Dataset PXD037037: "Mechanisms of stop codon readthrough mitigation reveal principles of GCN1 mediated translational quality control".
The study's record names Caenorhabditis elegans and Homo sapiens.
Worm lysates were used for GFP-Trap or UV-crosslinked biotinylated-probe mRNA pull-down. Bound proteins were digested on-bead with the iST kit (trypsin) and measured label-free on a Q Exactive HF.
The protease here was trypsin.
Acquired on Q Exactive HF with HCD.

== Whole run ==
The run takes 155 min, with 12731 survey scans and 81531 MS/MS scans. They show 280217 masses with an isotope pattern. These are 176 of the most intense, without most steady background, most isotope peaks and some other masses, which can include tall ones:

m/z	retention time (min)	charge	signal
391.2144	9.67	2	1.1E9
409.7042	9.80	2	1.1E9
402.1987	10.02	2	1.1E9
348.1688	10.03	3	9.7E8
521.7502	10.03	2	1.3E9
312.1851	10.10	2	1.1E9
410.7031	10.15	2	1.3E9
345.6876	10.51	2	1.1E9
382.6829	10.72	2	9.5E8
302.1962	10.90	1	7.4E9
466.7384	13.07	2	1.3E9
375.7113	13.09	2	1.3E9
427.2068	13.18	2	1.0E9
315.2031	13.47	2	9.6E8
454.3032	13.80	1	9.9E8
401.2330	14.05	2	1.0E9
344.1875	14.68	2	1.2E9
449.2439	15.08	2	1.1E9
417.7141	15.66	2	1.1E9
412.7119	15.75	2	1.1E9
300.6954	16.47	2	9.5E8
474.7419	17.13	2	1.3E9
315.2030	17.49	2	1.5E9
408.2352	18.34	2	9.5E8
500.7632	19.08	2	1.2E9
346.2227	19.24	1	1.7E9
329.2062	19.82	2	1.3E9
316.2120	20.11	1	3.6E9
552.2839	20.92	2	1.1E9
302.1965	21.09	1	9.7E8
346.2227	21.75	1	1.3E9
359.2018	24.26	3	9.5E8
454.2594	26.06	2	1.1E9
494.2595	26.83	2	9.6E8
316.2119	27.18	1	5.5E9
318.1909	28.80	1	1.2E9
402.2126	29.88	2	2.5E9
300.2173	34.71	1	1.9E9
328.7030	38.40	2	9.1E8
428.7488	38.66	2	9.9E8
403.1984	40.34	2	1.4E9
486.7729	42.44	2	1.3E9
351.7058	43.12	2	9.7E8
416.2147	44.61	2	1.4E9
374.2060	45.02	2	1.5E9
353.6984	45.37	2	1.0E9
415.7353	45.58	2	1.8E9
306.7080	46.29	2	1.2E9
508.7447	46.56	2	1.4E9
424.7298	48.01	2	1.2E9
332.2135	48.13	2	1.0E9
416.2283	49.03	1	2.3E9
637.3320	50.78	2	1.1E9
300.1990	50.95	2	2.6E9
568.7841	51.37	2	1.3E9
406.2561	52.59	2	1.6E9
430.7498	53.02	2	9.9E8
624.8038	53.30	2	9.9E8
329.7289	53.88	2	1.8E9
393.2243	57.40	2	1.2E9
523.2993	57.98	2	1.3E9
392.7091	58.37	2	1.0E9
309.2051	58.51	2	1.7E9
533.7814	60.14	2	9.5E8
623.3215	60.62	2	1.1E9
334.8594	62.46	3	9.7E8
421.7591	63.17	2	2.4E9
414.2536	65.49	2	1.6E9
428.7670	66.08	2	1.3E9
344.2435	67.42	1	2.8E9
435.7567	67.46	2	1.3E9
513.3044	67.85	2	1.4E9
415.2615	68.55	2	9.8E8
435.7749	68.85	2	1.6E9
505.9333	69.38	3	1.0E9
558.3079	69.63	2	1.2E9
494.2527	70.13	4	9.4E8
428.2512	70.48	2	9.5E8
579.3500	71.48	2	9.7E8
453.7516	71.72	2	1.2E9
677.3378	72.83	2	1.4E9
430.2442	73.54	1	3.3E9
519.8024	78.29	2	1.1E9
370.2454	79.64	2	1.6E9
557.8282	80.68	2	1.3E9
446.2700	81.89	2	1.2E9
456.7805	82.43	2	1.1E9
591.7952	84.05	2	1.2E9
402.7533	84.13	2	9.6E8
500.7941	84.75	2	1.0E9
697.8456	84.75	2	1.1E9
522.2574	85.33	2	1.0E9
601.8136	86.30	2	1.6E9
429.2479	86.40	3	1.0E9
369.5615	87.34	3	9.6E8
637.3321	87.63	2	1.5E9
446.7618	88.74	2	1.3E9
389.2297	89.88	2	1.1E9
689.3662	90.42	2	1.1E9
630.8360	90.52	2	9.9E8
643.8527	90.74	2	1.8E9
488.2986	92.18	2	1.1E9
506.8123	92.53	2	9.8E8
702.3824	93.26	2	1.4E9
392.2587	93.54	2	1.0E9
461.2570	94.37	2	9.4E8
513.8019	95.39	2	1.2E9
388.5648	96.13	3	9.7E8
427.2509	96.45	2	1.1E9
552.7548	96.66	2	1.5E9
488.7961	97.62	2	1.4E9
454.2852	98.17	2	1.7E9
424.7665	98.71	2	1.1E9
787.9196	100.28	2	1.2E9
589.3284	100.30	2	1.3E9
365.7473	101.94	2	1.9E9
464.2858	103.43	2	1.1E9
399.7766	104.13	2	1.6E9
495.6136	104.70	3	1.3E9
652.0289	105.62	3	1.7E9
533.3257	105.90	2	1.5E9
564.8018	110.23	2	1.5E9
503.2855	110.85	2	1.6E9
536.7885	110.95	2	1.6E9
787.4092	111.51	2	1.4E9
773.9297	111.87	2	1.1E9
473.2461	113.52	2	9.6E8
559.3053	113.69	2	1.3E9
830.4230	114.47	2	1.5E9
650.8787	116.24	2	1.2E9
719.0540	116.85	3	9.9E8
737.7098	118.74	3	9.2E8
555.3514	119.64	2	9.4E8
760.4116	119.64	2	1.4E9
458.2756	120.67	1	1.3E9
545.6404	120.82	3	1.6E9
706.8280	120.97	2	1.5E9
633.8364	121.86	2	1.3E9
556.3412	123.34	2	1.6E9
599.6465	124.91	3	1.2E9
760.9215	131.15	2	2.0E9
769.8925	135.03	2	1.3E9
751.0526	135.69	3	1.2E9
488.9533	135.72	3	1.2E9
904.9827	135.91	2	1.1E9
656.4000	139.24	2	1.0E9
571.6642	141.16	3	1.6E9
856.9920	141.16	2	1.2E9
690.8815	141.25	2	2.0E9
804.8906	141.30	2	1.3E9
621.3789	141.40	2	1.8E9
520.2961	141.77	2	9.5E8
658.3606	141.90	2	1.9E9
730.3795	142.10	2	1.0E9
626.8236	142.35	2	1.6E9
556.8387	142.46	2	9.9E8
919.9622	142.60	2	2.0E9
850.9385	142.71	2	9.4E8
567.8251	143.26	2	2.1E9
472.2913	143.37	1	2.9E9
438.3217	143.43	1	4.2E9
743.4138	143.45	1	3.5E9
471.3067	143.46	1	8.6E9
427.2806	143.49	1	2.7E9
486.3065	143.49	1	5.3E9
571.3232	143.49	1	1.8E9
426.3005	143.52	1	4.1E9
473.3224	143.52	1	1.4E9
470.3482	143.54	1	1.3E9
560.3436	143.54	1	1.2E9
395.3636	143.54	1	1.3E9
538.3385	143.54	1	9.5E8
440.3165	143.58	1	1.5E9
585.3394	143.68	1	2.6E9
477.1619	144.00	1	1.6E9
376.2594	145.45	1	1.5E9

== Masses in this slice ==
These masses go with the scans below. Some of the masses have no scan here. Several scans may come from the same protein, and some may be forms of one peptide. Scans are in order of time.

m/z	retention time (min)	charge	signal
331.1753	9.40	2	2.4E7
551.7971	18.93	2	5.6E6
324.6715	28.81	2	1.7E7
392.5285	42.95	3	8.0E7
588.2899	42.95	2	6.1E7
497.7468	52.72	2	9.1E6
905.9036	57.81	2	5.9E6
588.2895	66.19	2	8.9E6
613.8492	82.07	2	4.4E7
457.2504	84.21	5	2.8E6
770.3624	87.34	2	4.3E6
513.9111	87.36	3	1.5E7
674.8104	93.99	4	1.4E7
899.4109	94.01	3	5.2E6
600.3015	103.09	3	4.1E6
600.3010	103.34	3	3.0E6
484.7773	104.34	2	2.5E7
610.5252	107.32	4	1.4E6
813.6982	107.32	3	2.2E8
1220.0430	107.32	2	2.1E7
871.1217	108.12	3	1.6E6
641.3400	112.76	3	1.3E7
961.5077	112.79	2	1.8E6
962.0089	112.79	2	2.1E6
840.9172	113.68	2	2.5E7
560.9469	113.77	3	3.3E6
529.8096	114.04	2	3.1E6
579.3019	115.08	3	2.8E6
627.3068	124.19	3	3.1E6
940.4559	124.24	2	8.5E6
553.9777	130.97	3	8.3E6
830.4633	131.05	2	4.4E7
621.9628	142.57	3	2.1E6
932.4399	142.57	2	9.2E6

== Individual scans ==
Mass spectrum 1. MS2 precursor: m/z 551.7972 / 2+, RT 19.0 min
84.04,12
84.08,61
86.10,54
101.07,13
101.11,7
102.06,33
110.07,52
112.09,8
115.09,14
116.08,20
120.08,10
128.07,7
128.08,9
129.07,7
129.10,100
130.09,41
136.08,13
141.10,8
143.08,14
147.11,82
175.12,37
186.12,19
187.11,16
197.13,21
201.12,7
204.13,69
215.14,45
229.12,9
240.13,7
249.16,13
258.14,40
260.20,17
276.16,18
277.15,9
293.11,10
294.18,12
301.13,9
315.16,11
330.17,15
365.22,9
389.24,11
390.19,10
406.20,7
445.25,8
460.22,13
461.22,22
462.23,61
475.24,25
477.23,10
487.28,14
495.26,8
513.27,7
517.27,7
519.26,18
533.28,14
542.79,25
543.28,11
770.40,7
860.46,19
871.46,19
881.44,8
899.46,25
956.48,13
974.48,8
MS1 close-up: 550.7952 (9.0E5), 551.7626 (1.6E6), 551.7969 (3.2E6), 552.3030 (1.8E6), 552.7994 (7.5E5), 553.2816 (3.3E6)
Peak labels: 84.04 -> imm E-H2O; 84.08 -> imm K-NH3; 86.10 -> imm L/I; 101.11 -> imm K; 102.06 -> a1; 112.09 -> imm R-NH3; 129.10 -> y1-H2O; 130.09 -> y1-NH3; 147.11 -> y1; 186.12 -> y2-H2O; 187.11 -> y2-NH3; 204.13 -> y2; 215.14 -> a2; 240.13 -> int. LGS-H2O; 258.14 -> int. LGS; 315.16 -> y3-H2O; 477.23 -> y5; 487.28 -> y9(2+); 495.26 -> b4-H2O; 513.27 -> b4; 542.79 -> p-H2O(2+); 543.28 -> p-NH3(2+); 770.40 -> b7; 860.46 -> y8; 871.46 -> a8; 881.44 -> b8-H2O; 899.46 -> b8; 956.48 -> b9
Peptide matches:
1) EINRLGSEGK (99%)

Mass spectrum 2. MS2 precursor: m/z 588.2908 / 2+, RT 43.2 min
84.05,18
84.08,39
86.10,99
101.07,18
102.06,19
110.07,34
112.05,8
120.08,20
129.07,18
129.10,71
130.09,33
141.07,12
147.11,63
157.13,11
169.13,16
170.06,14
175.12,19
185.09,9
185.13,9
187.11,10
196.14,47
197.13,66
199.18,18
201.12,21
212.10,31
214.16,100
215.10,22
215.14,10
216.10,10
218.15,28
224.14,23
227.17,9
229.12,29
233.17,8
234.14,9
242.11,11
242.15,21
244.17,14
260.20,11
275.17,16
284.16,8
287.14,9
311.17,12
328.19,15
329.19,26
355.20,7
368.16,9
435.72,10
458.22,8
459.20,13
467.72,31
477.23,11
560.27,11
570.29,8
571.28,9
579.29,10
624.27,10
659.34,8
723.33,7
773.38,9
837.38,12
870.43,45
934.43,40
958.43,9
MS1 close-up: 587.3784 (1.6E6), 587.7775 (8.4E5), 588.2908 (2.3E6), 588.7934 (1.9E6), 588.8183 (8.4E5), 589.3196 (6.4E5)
Peak labels: 84.05 -> imm Q-NH3; 84.08 -> imm K-NH3; 86.10 -> imm L/I; 101.07 -> a1; 129.07 -> int. GA; 129.10 -> y1-H2O; 130.09 -> y1-NH3; 147.11 -> y1; 201.12 -> y2-NH3; 212.10 -> int. PN; 214.16 -> a2; 218.15 -> y2; 224.14 -> b2-H2O; 242.15 -> b2; 275.17 -> y3; 311.17 -> int. PNV; 435.72 -> y9-CH4SO(2+); 459.20 -> y9-NH3(2+); 467.72 -> y9(2+); 477.23 -> y5; 560.27 -> y6-CH4SO; 579.29 -> p-H2O(2+); 624.27 -> y6; 659.34 -> y7-CH4SO; 723.33 -> y7; 773.38 -> y8-CH4SO; 837.38 -> y8; 870.43 -> y9-CH4SO; 934.43 -> y9; 958.43 -> b9
Peptide matches:
1) QLPNVM(+15.99)SDGAK (99%)

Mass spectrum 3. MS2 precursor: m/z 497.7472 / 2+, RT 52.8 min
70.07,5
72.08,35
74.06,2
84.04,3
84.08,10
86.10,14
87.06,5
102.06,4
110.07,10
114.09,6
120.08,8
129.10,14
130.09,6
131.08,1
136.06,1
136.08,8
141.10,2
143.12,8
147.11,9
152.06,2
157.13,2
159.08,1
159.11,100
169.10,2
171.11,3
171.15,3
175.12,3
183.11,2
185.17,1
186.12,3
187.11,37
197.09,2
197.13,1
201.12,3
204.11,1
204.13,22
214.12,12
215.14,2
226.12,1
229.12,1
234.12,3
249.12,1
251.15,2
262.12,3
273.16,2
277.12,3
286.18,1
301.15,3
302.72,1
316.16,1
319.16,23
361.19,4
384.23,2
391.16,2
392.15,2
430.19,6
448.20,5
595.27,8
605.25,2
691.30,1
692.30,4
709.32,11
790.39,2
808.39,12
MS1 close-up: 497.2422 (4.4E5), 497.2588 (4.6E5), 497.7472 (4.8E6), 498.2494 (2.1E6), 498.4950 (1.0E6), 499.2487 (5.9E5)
Peak labels: 72.08 -> imm V; 84.04 -> imm E-H2O; 84.08 -> imm K-NH3; 87.06 -> imm N; 102.06 -> imm E; 120.08 -> imm F; 129.10 -> y1-H2O; 130.09 -> y1-NH3; 147.11 -> y1; 159.11 -> a2; 169.10 -> b2-H2O; 186.12 -> y2-H2O; 187.11 -> b2; 204.13 -> y2; 214.12 -> int. VN; 234.12 -> int. NF-CO; 249.12 -> int. FE-CO; 262.12 -> int. NF; 277.12 -> int. FE; 286.18 -> b3; 301.15 -> y3-H2O; 319.16 -> y3; 361.19 -> int. VNF; 391.16 -> int. NFE; 392.15 -> int. FEN(+0.98); 430.19 -> y4-H2O; 448.20 -> y4; 595.27 -> y5; 691.30 -> y6-H2O; 709.32 -> y6; 808.39 -> y7
Peptide matches:
1) SVVNFEN(+0.98)GK (99%)

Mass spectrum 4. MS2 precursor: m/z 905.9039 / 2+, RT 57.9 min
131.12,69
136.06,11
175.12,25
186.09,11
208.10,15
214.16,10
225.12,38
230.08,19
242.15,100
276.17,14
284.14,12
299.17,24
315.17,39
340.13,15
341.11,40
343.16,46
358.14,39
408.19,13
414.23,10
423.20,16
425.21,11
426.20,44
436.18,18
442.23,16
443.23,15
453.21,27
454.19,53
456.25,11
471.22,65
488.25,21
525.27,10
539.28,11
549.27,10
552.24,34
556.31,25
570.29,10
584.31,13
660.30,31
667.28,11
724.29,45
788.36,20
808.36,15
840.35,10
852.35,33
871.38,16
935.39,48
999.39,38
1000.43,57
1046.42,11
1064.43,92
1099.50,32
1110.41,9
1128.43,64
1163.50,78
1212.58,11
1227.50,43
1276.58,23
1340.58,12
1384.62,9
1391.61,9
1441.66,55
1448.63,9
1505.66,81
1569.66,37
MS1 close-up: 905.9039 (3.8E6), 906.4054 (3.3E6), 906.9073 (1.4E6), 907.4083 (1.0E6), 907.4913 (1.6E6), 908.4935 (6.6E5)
Peak labels: 175.12 -> y1; 214.16 -> a2; 225.12 -> b2-NH3; 230.08 -> int. GGD; 242.15 -> b2; 276.17 -> y2; 299.17 -> b3; 343.16 -> int. GGDI; 358.14 -> int. QGGD; 423.20 -> y3; 443.23 -> a5; 453.21 -> b5-H2O; 454.19 -> b5-NH3; 471.22 -> b5; 488.25 -> y4-CH4SO; 552.24 -> y4; 556.31 -> a6; 584.31 -> b6; 660.30 -> y6-CH4SO; 667.28 -> y5; 724.29 -> y6; 788.36 -> y7-CH4SO; 840.35 -> y15-H2O(2+); 852.35 -> y7; 935.39 -> y8-CH4SO; 999.39 -> y8; 1064.43 -> y9-CH4SO; 1110.41 -> y9-H2O; 1128.43 -> y9; 1163.50 -> y10-CH4SO; 1227.50 -> y10; 1276.58 -> y11-CH4SO; 1340.58 -> y11; 1391.61 -> y12-CH4SO; 1448.63 -> y13-CH4SO; 1505.66 -> y14-CH4SO; 1569.66 -> y14
Peptide matches:
1) IQGGDIVEM(+15.99)QGDEM(+15.99)TR (99%)

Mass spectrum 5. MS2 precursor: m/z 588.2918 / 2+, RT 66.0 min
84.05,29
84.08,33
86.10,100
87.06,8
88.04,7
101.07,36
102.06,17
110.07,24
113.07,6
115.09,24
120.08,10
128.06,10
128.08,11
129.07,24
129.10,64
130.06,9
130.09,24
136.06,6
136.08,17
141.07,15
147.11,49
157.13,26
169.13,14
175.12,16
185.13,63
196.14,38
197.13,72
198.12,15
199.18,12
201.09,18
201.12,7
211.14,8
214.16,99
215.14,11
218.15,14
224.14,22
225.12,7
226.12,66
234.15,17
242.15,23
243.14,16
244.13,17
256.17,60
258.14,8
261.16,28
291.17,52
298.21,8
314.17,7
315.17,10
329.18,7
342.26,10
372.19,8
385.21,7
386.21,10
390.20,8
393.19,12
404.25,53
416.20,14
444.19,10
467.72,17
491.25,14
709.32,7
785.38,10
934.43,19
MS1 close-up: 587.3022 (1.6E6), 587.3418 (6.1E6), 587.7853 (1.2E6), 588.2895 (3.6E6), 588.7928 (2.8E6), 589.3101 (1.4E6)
The same precursor as scan 2, but 23 min later. Recurring here: that scan's b2, y1, y2, y9 and y9(2+).
Peak labels: 84.05 -> imm Q-NH3; 84.08 -> imm K-NH3; 86.10 -> imm L/I; 87.06 -> imm N; 88.04 -> imm D; 101.07 -> a1; 129.10 -> y1-H2O; 130.09 -> y1-NH3; 147.11 -> y1; 201.12 -> y2-NH3; 214.16 -> a2; 218.15 -> y2; 224.14 -> b2-H2O; 225.12 -> b2-NH3; 242.15 -> b2; 258.14 -> y3-NH3; 372.19 -> y4-H2O; 390.20 -> y4; 467.72 -> y9(2+); 934.43 -> y9
Peptide matches:
1) QLPNVM(+15.99)SDGAK (90%)

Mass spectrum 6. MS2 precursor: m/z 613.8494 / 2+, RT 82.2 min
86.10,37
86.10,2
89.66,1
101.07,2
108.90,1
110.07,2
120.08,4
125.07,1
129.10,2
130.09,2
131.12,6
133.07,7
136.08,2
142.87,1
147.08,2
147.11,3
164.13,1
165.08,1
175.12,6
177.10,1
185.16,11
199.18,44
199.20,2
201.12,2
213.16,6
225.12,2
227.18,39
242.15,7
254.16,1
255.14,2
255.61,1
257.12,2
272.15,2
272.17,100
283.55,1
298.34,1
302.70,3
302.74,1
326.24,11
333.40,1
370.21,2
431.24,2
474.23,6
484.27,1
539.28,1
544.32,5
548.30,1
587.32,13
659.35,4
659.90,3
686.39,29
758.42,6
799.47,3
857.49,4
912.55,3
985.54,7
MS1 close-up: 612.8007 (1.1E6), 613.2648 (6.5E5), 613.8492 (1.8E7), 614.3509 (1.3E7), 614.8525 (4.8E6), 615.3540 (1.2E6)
Peak labels: nothing assigned
Peptide matches: unassigned

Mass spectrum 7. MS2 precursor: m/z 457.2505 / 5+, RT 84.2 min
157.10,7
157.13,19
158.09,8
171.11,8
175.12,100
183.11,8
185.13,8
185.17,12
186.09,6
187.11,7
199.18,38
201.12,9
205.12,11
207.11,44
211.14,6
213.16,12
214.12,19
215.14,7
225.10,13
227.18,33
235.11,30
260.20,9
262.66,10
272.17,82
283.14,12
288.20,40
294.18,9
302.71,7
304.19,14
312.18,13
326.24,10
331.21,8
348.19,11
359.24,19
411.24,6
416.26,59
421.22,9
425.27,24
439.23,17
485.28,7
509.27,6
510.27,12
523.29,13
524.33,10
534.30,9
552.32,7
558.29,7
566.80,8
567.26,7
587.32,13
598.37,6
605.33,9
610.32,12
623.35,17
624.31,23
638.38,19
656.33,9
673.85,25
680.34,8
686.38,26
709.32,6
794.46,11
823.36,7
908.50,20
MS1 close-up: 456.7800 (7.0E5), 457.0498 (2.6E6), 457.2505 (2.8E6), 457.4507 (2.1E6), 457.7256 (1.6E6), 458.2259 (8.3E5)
Peak labels: 158.09 -> y1-NH3; 175.12 -> y1; 214.12 -> int. VGG; 215.14 -> b2; 262.66 -> y4(2+); 312.18 -> y2; 411.24 -> a4; 421.22 -> b4-H2O; 425.27 -> y3; 439.23 -> b4; 523.29 -> y9(2+); 524.33 -> y4; 534.30 -> b5-H2O; 552.32 -> b5; 558.29 -> y10-NH3(2+); 566.80 -> y10(2+); 605.33 -> b6-H2O; 623.35 -> b6; 624.31 -> y11(2+); 638.38 -> y5; 673.85 -> y12(2+); 794.46 -> y7; 908.50 -> y8
Peptide matches:
1) LTHSIAVGGVVDSHNGVNVLHR isolated at M+1 (99%)

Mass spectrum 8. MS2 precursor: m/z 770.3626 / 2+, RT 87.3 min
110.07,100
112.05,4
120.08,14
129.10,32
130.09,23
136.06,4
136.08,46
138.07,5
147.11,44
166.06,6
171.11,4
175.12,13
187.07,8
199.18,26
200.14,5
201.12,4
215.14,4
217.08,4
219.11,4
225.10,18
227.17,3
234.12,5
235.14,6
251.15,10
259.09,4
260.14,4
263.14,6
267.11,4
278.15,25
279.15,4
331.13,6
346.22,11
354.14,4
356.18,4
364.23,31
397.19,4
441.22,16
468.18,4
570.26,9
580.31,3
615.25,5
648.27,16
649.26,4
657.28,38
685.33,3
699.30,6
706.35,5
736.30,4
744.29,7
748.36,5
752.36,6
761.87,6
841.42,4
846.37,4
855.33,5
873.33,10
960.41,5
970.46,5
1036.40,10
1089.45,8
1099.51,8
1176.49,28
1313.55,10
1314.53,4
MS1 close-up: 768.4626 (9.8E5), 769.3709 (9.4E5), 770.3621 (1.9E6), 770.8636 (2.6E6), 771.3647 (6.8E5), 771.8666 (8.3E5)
Peak labels: 110.07 -> imm H; 120.08 -> imm F; 129.10 -> y1-H2O; 130.09 -> y1-NH3; 136.08 -> imm Y; 147.11 -> y1; 199.18 -> a2; 217.08 -> int. SE; 225.10 -> int. HS; 227.17 -> b2; 251.15 -> int. IH; 259.09 -> int. EE; 260.14 -> y2-H2O; 278.15 -> y2; 331.13 -> int. SEN; 346.22 -> b3-H2O; 354.14 -> int. HSE; 364.23 -> b3; 441.22 -> y3; 468.18 -> int. HSEN; 570.26 -> y4; 580.31 -> b5; 648.27 -> y10-H2O(2+); 657.28 -> y10(2+); 699.30 -> y5; 841.42 -> b7; 846.37 -> y6; 960.41 -> y7; 970.46 -> b8; 1089.45 -> y8; 1099.51 -> b9; 1176.49 -> y9; 1313.55 -> y10
Peptide matches:
1) LIHSENFEEYMK (99%)

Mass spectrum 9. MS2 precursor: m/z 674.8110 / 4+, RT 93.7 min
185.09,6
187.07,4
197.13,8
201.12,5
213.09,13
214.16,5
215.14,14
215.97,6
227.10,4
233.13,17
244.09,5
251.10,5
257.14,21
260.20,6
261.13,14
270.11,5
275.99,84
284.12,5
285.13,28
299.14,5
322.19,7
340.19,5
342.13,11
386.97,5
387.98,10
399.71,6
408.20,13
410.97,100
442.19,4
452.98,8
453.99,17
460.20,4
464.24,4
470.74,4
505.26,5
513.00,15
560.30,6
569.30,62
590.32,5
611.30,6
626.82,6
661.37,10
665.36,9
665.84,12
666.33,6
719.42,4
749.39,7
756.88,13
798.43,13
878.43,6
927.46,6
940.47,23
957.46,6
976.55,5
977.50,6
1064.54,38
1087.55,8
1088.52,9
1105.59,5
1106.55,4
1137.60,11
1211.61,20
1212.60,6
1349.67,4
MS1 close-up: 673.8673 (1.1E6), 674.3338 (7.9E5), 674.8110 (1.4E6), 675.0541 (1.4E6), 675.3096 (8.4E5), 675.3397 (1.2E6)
Peak labels: 284.12 -> b3-H2O; 340.19 -> int. PLE; 342.13 -> int. PED; 399.71 -> y7(2+); 442.19 -> b5-H2O; 460.20 -> b5; 464.24 -> y8(2+); 560.30 -> y10-H2O(2+); 569.30 -> y10(2+); 590.32 -> y5; 626.82 -> y11(2+); 661.37 -> y6; 666.33 -> y12-H2O(2+); 756.88 -> y13(2+); 798.43 -> y7; 927.46 -> y8; 1137.60 -> y10; 1349.67 -> y12
Peptide matches:
1) ATEASPEDYGYYPDPLEHATGREK (90%)

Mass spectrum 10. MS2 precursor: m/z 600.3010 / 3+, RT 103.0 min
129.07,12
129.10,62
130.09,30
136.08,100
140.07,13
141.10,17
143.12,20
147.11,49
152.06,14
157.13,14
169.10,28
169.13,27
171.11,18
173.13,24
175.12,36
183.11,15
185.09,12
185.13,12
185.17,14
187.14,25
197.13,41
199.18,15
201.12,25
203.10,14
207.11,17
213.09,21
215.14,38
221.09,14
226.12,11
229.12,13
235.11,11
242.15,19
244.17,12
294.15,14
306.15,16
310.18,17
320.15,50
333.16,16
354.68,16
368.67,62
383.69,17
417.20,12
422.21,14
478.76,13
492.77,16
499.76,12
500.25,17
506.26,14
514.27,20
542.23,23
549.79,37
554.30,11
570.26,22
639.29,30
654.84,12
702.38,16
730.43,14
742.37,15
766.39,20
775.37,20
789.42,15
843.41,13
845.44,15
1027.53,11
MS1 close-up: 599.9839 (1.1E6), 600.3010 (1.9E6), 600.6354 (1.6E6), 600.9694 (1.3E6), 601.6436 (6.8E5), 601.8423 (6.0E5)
Peak labels: 129.10 -> y1-H2O; 130.09 -> y1-NH3; 147.11 -> y1; 226.12 -> int. GAP; 294.15 -> y2; 320.15 -> b6(2+); 368.67 -> b7(2+); 383.69 -> y6(2+); 417.20 -> b8(2+); 506.26 -> y4-CH4SO; 542.23 -> b5; 570.26 -> y4; 639.29 -> b6; 702.38 -> y6-CH4SO; 789.42 -> y7-CH4SO
Peptide matches:
1) FEHGAPPPLSPVFEM(+15.99)K (99%)

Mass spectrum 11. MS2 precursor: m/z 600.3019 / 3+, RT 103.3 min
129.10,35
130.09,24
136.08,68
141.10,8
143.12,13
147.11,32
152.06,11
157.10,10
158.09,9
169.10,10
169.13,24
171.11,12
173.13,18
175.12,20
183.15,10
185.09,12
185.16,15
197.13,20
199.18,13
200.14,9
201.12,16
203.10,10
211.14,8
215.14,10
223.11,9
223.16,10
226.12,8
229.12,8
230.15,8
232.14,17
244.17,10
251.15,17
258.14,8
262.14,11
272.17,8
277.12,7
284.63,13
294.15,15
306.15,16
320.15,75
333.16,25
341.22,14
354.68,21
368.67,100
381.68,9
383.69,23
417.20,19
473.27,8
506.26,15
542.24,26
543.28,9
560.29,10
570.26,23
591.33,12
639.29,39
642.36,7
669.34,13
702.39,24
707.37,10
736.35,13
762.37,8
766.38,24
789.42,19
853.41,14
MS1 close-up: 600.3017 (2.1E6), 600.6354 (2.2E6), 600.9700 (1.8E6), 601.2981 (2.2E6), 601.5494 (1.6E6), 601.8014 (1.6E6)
Same precursor as scan 10 and at about the same time. Shared peaks include scan 10's b6, b6(2+), b7(2+), b8(2+), y1, y2, y4 and y6(2+).
Peak labels: 129.10 -> y1-H2O; 130.09 -> y1-NH3; 147.11 -> y1; 226.12 -> int. GAP; 230.15 -> y2-CH4SO; 277.12 -> b2; 294.15 -> y2; 320.15 -> b6(2+); 368.67 -> b7(2+); 383.69 -> y6(2+); 417.20 -> b8(2+); 506.26 -> y4-CH4SO; 542.24 -> b5; 570.26 -> y4; 639.29 -> b6; 702.39 -> y6-CH4SO; 736.35 -> b7; 766.38 -> y6; 789.42 -> y7-CH4SO; 853.41 -> y7
Peptide matches:
1) FEHGAPPPLSPVFEM(+15.99)K (99%)

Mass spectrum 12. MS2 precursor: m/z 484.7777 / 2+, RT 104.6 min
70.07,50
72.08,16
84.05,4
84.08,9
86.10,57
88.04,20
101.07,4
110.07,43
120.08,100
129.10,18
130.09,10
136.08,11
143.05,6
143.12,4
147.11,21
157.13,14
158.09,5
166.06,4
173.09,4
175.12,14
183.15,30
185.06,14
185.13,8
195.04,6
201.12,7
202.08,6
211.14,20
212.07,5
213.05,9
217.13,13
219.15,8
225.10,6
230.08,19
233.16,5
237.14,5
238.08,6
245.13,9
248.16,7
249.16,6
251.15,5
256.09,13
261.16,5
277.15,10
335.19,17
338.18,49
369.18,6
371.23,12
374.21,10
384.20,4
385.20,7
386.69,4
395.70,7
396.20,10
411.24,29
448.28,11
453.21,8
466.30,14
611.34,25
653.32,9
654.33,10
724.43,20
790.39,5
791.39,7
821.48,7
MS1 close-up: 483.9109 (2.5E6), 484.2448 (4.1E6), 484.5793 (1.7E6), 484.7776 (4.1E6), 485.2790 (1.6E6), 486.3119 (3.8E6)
Peak labels: 70.07 -> imm P; 84.08 -> imm K-NH3; 86.10 -> imm L/I; 120.08 -> imm F; 129.10 -> y1-H2O; 130.09 -> y1-NH3; 136.08 -> imm Y; 147.11 -> y1; 183.15 -> int. PL-CO; 201.12 -> int. LS; 211.14 -> int. PL; 217.13 -> a2; 245.13 -> b2; 248.16 -> y2; 249.16 -> int. LY-CO; 277.15 -> int. LY; 335.19 -> y3; 374.21 -> int. PLY; 411.24 -> y7(2+); 448.28 -> y4; 611.34 -> y5; 724.43 -> y6; 821.48 -> y7
Peptide matches:
1) FPLYLSTK (99%)

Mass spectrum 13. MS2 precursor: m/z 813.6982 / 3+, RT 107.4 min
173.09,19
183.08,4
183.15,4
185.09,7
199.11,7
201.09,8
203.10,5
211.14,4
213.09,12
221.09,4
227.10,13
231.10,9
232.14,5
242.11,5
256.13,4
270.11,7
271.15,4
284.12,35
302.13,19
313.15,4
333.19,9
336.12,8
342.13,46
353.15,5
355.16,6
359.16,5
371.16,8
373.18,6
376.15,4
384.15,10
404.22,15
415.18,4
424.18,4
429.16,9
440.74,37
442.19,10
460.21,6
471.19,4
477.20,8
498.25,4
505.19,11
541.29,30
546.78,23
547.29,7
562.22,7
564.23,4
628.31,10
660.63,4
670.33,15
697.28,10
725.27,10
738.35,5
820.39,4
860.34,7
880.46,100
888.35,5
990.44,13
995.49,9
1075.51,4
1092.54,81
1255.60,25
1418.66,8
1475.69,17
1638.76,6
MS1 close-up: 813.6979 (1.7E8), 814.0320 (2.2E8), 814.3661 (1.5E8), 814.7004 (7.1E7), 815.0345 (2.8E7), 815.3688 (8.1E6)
Relative to scan 9, this peptide measures about 257.14 Da lighter. The peaks in common include scan 9's b5. Shifted by that mass, divided by the ion's charge: scan 9's y5 to 333.19 (y3 here), y6 to 404.22 (y4 here), y7 to 541.29 (y5 here), y7(2+) to 271.15 (y5(2+) here), y8 to 670.33 (y6 here).
Peak labels: 173.09 -> b2; 183.08 -> int. EA-H2O; 183.15 -> int. PL-CO; 185.09 -> int. SP; 199.11 -> int. PE-CO; 201.09 -> int. EA; 203.10 -> int. TE-CO; 211.14 -> int. PL; 213.09 -> int. PD; 221.09 -> int. YG; 227.10 -> int. PE; 231.10 -> int. TE; 232.14 -> y2; 256.13 -> int. ASP; 271.15 -> y5(2+); 284.12 -> b3-H2O; 302.13 -> b3; 333.19 -> y3; 336.12 -> int. DYG; 342.13 -> int. PED; 355.16 -> b4-H2O; 376.15 -> int. YPD; 384.15 -> int. YGY; 404.22 -> y4; 429.16 -> int. SPED; 440.74 -> y8(2+); 442.19 -> b5-H2O; 460.21 -> b5; 498.25 -> y9(2+); 505.19 -> int. PEDY; 541.29 -> y5; 546.78 -> y10(2+); 562.22 -> int. PEDYG; 628.31 -> y11(2+); 670.33 -> y6; 725.27 -> int. PEDYGY; 738.35 -> y13(2+); 880.46 -> y8; 990.44 -> y17(2+); 995.49 -> y9; 1075.51 -> y10-NH3; 1092.54 -> y10; 1255.60 -> y11; 1418.66 -> y12; 1475.69 -> y13; 1638.76 -> y14
Peptide matches:
1) ATEASPEDYGYYPDPLEHATGR (99%)

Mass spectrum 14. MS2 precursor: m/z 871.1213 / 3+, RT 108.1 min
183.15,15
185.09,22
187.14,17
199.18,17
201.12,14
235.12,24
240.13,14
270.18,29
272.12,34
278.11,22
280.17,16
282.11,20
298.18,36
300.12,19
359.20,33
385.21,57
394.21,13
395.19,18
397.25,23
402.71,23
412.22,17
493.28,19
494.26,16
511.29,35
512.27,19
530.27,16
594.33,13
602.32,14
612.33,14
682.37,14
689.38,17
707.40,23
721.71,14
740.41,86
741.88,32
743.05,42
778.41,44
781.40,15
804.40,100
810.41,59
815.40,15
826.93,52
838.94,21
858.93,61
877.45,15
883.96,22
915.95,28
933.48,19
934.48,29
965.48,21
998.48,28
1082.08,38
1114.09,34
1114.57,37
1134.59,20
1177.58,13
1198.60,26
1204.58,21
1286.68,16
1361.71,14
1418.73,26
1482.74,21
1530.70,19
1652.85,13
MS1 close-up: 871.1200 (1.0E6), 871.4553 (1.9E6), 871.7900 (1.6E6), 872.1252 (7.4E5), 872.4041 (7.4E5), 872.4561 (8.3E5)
Peak labels: 270.18 -> b3; 272.12 -> int. GVD; 280.17 -> int. PSL-H2O; 282.11 -> int. DPS-H2O; 298.18 -> int. PSL; 300.12 -> int. DPS; 385.21 -> b4; 397.25 -> int. PSLV; 402.71 -> y8(2+); 511.29 -> int. PSLVN; 682.37 -> b7; 740.41 -> y8-CH4SO; 741.88 -> y16(2+); 778.41 -> y17-CH4SO(2+); 804.40 -> y8; 810.41 -> y17(2+); 826.93 -> b18-H2O(2+); 858.93 -> y18(2+); 915.95 -> y19(2+); 933.48 -> y20-CH4SO(2+); 934.48 -> y10-CH4SO; 965.48 -> y20(2+); 998.48 -> y10; 1082.08 -> y23-CH4SO(2+); 1114.09 -> y23(2+); 1198.60 -> y12; 1482.74 -> y16
Peptide matches:
1) LGVDPSLVNPHGGAVSIGHPIGM(+15.99)SGAR (90%)

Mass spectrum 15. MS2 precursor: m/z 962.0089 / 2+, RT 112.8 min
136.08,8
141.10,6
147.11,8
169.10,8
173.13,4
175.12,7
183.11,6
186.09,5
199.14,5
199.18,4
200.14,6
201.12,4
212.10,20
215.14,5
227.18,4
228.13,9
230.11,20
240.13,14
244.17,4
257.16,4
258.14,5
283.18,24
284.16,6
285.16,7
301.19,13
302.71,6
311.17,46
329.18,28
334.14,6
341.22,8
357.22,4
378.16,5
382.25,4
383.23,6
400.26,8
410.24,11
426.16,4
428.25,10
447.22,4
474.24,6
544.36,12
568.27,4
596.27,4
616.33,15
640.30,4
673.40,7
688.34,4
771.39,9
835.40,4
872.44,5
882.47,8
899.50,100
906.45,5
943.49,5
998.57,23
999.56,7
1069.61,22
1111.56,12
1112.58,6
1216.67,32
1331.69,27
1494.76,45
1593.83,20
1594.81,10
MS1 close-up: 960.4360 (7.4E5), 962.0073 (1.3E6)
Peak labels: 136.08 -> imm Y; 147.11 -> y1; 173.13 -> int. TV-CO; 183.11 -> int. TV-H2O; 199.14 -> int. VV; 201.12 -> int. TV; 212.10 -> b3-H2O; 230.11 -> b3; 240.13 -> int. GTV-H2O; 258.14 -> int. GTV; 301.19 -> a4; 311.17 -> b4-H2O; 329.18 -> b4; 334.14 -> int. DFA; 357.22 -> int. GTVV; 400.26 -> a5; 410.24 -> b5-H2O; 426.16 -> int. YDF; 428.25 -> b5; 544.36 -> y4; 673.40 -> y5; 835.40 -> b8-H2O; 882.47 -> y7-NH3; 899.50 -> y7; 998.57 -> y8; 1069.61 -> y9; 1216.67 -> y10; 1331.69 -> y11; 1494.76 -> y12; 1593.83 -> y13
Peptide matches:
1) AGTVVYDFAVPEEQRLK isolated at M+1 (99%)

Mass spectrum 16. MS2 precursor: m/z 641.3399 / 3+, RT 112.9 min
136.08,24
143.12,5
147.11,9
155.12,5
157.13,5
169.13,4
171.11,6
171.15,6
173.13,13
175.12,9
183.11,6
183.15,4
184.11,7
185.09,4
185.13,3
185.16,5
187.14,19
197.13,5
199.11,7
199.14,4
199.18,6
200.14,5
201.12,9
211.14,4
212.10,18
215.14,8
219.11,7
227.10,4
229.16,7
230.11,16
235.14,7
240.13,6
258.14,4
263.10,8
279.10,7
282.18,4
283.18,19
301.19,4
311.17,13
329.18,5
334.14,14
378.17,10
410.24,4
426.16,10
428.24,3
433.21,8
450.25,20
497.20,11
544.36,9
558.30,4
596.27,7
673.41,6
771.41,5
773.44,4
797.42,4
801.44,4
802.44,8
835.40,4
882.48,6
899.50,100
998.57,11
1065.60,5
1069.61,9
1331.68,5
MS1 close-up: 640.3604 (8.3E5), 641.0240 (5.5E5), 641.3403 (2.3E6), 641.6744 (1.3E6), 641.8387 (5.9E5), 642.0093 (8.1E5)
Peak labels: 136.08 -> imm Y; 143.12 -> int. AV-CO; 147.11 -> y1; 169.13 -> int. VP-CO; 171.11 -> int. AV; 171.15 -> int. VV-CO; 173.13 -> int. TV-CO; 183.11 -> int. TV-H2O; 197.13 -> int. VP; 199.11 -> int. PE-CO; 199.14 -> int. VV; 200.14 -> y3-NH3(2+); 201.12 -> int. TV; 212.10 -> b3-H2O; 219.11 -> int. FA; 227.10 -> int. PE; 230.11 -> b3; 240.13 -> int. GTV-H2O; 258.14 -> int. GTV; 263.10 -> int. DF; 279.10 -> int. YD; 301.19 -> a4; 311.17 -> b4-H2O; 329.18 -> b4; 334.14 -> int. DFA; 378.17 -> int. VYD; 410.24 -> b5-H2O; 426.16 -> int. YDF; 433.21 -> int. DFAV; 450.25 -> y7(2+); 544.36 -> y4; 797.42 -> y13(2+); 802.44 -> y6; 835.40 -> b8-H2O; 882.48 -> y7-NH3; 899.50 -> y7; 998.57 -> y8; 1069.61 -> y9; 1331.68 -> y11
Peptide matches:
1) AGTVVYDFAVPEEQRLK (99%)

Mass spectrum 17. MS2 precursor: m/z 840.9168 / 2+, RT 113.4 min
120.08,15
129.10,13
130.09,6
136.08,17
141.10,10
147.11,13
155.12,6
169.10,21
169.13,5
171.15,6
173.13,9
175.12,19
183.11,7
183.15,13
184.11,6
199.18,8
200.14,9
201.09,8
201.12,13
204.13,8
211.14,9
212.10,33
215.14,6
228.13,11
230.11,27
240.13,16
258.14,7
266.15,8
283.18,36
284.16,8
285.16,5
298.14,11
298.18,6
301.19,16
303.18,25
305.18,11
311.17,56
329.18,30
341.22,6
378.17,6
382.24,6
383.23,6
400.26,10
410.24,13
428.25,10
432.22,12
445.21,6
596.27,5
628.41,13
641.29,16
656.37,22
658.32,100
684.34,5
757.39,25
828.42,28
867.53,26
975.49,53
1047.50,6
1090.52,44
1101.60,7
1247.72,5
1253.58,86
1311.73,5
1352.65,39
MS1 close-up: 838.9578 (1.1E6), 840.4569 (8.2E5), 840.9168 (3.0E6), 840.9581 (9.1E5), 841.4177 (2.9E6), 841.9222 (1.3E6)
Compared with scan 16, the neutral mass is about 241.18 Da lighter. The peaks in common include scan 16's b3 and b4. Shifted by that mass: scan 16's y4 to 303.18 (y2 here), y7 to 658.32 (y5 here), y8 to 757.39 (y6 here), y9 to 828.42 (y7 here), y11 to 1090.52 (y9 here).
Peak labels: 120.08 -> imm F; 136.08 -> imm Y; 173.13 -> int. TV-CO; 175.12 -> y1; 183.11 -> int. TV-H2O; 201.12 -> int. TV; 212.10 -> b3-H2O; 230.11 -> b3; 240.13 -> int. GTV-H2O; 258.14 -> int. GTV; 301.19 -> a4; 303.18 -> y2; 311.17 -> b4-H2O; 329.18 -> b4; 378.17 -> int. VYD; 400.26 -> a5; 410.24 -> b5-H2O; 428.25 -> b5; 432.22 -> y3; 641.29 -> y5-NH3; 658.32 -> y5; 757.39 -> y6; 828.42 -> y7; 975.49 -> y8; 1090.52 -> y9; 1253.58 -> y10; 1352.65 -> y11
Peptide matches:
1) AGTVVYDFAVPEEQR (99%)

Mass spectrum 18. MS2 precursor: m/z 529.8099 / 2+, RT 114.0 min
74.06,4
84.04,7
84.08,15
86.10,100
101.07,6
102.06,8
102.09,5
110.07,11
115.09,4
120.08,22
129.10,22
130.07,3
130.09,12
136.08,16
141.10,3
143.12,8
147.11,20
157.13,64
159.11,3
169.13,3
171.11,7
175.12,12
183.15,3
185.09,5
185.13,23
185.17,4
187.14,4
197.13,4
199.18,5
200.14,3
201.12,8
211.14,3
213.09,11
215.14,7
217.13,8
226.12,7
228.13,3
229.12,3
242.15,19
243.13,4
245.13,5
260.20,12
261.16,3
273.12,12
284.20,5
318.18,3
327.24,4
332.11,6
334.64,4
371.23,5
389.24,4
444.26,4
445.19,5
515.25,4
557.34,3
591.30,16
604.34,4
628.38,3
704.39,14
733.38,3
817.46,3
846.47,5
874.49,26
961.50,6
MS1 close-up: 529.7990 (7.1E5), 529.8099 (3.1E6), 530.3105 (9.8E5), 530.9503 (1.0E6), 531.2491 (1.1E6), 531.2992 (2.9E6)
Peak labels: 84.04 -> imm E-H2O; 84.08 -> imm K-NH3; 86.10 -> imm L/I; 102.06 -> imm E; 129.10 -> y1-H2O; 130.09 -> y1-NH3; 143.12 -> int. LG-CO; 147.11 -> y1; 157.13 -> a2; 171.11 -> int. LG; 185.13 -> b2; 201.12 -> int. LS; 215.14 -> int. EL-CO; 242.15 -> b3; 243.13 -> int. EL; 260.20 -> y2; 284.20 -> int. LGL; 332.11 -> int. SDE; 371.23 -> y3-H2O; 389.24 -> y3; 445.19 -> int. LSDE; 591.30 -> y5; 704.39 -> y6; 874.49 -> y8
Peptide matches:
1) ALGLLSDELK (99%)

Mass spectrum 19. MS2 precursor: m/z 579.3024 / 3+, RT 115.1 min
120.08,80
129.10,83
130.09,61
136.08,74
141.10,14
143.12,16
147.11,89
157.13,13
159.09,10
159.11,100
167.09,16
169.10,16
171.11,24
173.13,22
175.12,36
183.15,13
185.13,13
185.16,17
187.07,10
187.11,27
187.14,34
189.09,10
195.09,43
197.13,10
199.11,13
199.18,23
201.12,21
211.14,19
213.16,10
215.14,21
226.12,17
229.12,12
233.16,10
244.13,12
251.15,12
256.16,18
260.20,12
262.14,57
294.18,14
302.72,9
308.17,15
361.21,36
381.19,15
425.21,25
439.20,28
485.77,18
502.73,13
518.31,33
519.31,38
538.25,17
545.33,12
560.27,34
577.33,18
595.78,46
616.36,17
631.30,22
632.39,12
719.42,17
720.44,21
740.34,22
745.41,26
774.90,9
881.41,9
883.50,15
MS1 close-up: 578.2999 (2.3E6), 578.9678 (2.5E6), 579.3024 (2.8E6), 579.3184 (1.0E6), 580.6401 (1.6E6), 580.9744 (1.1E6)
Peak labels: 129.10 -> y1-H2O; 130.09 -> y1-NH3; 147.11 -> y1; 159.11 -> a2; 169.10 -> b2-H2O; 187.11 -> b2; 226.12 -> b3-H2O; 244.13 -> b3; 256.16 -> int. AAI; 262.14 -> y2; 308.17 -> int. GHI; 361.21 -> y3; 381.19 -> b4; 439.20 -> b8(2+); 545.33 -> y5; 560.27 -> b10(2+); 595.78 -> b11(2+); 616.36 -> y6; 631.30 -> b12(2+); 740.34 -> b7; 745.41 -> y7; 774.90 -> y14(2+)
Peptide matches:
1) SVGHIMDHLEAAIVDK isolated at M+1 (99%)

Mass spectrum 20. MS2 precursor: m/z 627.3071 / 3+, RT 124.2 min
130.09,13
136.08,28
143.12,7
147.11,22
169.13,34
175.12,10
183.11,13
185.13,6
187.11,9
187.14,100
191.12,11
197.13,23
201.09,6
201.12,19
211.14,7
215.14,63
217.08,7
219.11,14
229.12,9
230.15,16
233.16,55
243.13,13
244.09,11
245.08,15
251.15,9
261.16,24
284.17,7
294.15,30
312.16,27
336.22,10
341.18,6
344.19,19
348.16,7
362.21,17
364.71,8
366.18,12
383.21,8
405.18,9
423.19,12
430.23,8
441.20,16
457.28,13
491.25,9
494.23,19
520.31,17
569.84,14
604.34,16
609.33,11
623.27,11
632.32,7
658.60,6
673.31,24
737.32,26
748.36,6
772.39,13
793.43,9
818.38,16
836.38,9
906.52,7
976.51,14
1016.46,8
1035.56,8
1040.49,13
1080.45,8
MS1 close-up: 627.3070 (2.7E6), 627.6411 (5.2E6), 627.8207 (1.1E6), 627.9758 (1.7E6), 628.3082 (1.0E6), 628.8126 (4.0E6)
Peak labels: 130.09 -> y1-NH3; 147.11 -> y1; 230.15 -> y2-CH4SO; 233.16 -> a2; 261.16 -> b2; 294.15 -> y2; 312.16 -> int. PVD; 344.19 -> b3-H2O; 362.21 -> b3; 405.18 -> y3-H2O; 423.19 -> y3; 430.23 -> y4-CH4SO; 441.20 -> int. EPVD; 457.28 -> b4-H2O; 494.23 -> y4; 604.34 -> b5; 623.27 -> y5; 673.31 -> y6-CH4SO; 737.32 -> y6; 818.38 -> y7-H2O; 836.38 -> y7; 1080.45 -> y9
Peptide matches:
1) FITLEPVDEVNEAEM(+15.99)K (99%)

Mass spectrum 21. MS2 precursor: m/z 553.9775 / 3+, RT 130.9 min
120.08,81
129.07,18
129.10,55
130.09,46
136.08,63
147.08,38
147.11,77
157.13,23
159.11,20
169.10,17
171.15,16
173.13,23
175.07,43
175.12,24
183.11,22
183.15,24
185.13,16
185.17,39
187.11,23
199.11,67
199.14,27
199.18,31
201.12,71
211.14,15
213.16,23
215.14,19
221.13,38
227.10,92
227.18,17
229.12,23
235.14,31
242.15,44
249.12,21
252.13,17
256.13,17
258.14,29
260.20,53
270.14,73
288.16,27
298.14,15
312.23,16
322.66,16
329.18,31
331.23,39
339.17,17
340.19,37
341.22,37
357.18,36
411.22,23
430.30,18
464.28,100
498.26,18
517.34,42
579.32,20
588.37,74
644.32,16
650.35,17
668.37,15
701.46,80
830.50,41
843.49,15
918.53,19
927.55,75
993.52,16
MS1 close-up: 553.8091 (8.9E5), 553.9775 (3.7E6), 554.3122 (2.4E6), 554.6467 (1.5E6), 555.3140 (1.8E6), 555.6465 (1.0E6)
Peak labels: 129.10 -> y1-H2O; 130.09 -> y1-NH3; 147.08 -> a2; 147.11 -> y1; 175.07 -> b2; 260.20 -> y2; 270.14 -> b3-H2O; 288.16 -> b3; 298.14 -> int. APE; 329.18 -> int. ASVA; 331.23 -> y3; 340.19 -> int. PEL; 357.18 -> b4-H2O; 411.22 -> int. APEL; 430.30 -> y4; 464.28 -> y9(2+); 498.26 -> int. PELAS; 517.34 -> y5; 588.37 -> y6; 644.32 -> b7-H2O; 701.46 -> y7; 830.50 -> y8; 927.55 -> y9
Peptide matches:
1) SSLSSVTAPELASVAIK (99%)

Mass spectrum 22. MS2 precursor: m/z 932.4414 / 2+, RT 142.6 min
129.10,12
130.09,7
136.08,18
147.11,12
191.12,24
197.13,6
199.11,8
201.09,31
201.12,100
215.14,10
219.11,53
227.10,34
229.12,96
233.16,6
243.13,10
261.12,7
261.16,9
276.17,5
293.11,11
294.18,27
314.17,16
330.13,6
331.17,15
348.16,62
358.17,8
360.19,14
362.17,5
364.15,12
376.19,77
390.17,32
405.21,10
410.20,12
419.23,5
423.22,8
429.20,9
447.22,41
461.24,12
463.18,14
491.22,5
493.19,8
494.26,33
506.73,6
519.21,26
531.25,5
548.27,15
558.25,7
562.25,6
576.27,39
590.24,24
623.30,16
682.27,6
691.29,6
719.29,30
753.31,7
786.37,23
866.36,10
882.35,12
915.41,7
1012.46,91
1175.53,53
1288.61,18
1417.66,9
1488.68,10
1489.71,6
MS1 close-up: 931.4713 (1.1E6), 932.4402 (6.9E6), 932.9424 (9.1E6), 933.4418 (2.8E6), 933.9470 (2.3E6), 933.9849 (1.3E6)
Peak labels: 129.10 -> y1-H2O; 130.09 -> y1-NH3; 136.08 -> imm Y; 147.11 -> y1; 191.12 -> int. FA-CO; 199.11 -> int. PE-CO; 201.09 -> int. AE; 201.12 -> a2; 219.11 -> int. FA; 227.10 -> int. PE; 229.12 -> b2; 233.16 -> int. IF-CO; 261.12 -> int. YP; 261.16 -> int. IF; 276.17 -> y2-H2O; 293.11 -> int. EY; 294.18 -> y2; 314.17 -> int. AEI; 330.13 -> int. EAE; 348.16 -> int. FAE; 364.15 -> int. YEA; 376.19 -> b3; 390.17 -> int. YPE; 405.21 -> y3-H2O; 419.23 -> a4; 423.22 -> y3; 447.22 -> b4; 461.24 -> int. IFAE; 493.19 -> int. EYEA; 494.26 -> y4; 506.73 -> y8(2+); 519.21 -> int. PEYE; 548.27 -> a5; 558.25 -> b5-H2O; 576.27 -> b5; 590.24 -> int. PEYEA; 623.30 -> y5; 719.29 -> int. PEYEAE; 786.37 -> y6; 915.41 -> y7; 1012.46 -> y8; 1175.53 -> y9; 1288.61 -> y10; 1417.66 -> y11; 1488.68 -> y12
Peptide matches:
1) DIFAEIYPEYEAEFK (99%)

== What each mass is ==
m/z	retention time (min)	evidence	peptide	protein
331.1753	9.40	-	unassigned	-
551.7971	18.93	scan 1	EINRLGSEGK	lpd-9
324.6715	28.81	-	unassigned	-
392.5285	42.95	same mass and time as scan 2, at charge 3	QLPNVM(+15.99)SDGAK	pmt-1
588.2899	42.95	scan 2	QLPNVM(+15.99)SDGAK	pmt-1
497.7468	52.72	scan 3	SVVNFEN(+0.98)GK	lbp-6
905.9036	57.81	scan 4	IQGGDIVEM(+15.99)QGDEM(+15.99)TR	idh-1
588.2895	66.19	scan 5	QLPNVM(+15.99)SDGAK	pmt-1
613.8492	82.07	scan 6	unassigned	-
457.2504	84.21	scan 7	LTHSIAVGGVVDSHNGVNVLHR isolated at M+1	hpo-34
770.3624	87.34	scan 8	LIHSENFEEYMK	lbp-6
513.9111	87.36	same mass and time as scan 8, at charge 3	LIHSENFEEYMK	lbp-6
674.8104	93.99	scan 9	ATEASPEDYGYYPDPLEHATGREK	cox-5b
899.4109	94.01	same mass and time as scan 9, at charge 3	ATEASPEDYGYYPDPLEHATGREK	cox-5b
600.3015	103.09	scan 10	FEHGAPPPLSPVFEM(+15.99)K	hpo-34
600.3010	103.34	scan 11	FEHGAPPPLSPVFEM(+15.99)K	hpo-34
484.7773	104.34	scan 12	FPLYLSTK	idh-1
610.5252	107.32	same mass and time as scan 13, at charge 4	ATEASPEDYGYYPDPLEHATGR	cox-5b
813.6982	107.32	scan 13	ATEASPEDYGYYPDPLEHATGR	cox-5b
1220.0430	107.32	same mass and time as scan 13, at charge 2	ATEASPEDYGYYPDPLEHATGR	cox-5b
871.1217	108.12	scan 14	LGVDPSLVNPHGGAVSIGHPIGM(+15.99)SGAR	kat-1
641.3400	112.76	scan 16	AGTVVYDFAVPEEQRLK	lpd-9
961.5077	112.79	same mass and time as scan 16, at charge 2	AGTVVYDFAVPEEQRLK	lpd-9
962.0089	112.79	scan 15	AGTVVYDFAVPEEQRLK isolated at M+1	lpd-9
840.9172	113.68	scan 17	AGTVVYDFAVPEEQR	lpd-9
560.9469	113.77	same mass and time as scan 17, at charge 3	AGTVVYDFAVPEEQR	lpd-9
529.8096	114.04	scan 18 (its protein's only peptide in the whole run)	ALGLLSDELK	xdh-1 (rests on one peptide)
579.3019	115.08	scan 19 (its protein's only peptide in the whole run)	SVGHIMDHLEAAIVDK isolated at M+1	acs-1 (rests on one peptide)
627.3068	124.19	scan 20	FITLEPVDEVNEAEM(+15.99)K	pmt-1
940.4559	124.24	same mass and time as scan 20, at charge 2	FITLEPVDEVNEAEM(+15.99)K	pmt-1
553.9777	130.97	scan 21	SSLSSVTAPELASVAIK	kat-1
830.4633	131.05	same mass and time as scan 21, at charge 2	SSLSSVTAPELASVAIK	kat-1
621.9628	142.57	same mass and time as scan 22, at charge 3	DIFAEIYPEYEAEFK	idh-1
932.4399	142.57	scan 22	DIFAEIYPEYEAEFK	idh-1

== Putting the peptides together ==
- Scans 1, 15, 16 and 17: 3 peptides of LiPid Depleted (lpd-9, Q22641). These scans cover residues 32-41 and 99-115 of its 131 residues.
- Scans 2, 5 and 20: 2 peptides of Phosphoethanolamine N-methyltransferase 1 (pmt-1, Q23552). These scans cover residues 398-424 of its 475 residues.
- Scans 3 and 8: 2 peptides of Fatty acid-binding protein homolog 6 (lbp-6, O01812). These scans cover residues 11-22 and 83-91 of its 135 residues.
- Scans 4, 12 and 22: 3 peptides of Isocitrate dehydrogenase [NADP] (idh-1, H9G2T4). These scans cover residues 29-44, 228-235 and 248-262 of its 435 residues.
- Scans 7, 10 and 11: 2 peptides of ZM domain-containing protein (hpo-34, K8FDY0). These scans cover residues 246-267 and 502-517 of its 1801 residues.
- Scans 9 and 13: 2 peptides of COX5B-domain-containing protein (cox-5b, P90849). These scans cover residues 28-51 of its 132 residues.
- Scans 14 and 21: 2 peptides of Acetyl-CoA acetyltransferase homolog, mitochondrial (kat-1, Q22100). These scans cover residues 39-55 and 347-373 of its 407 residues.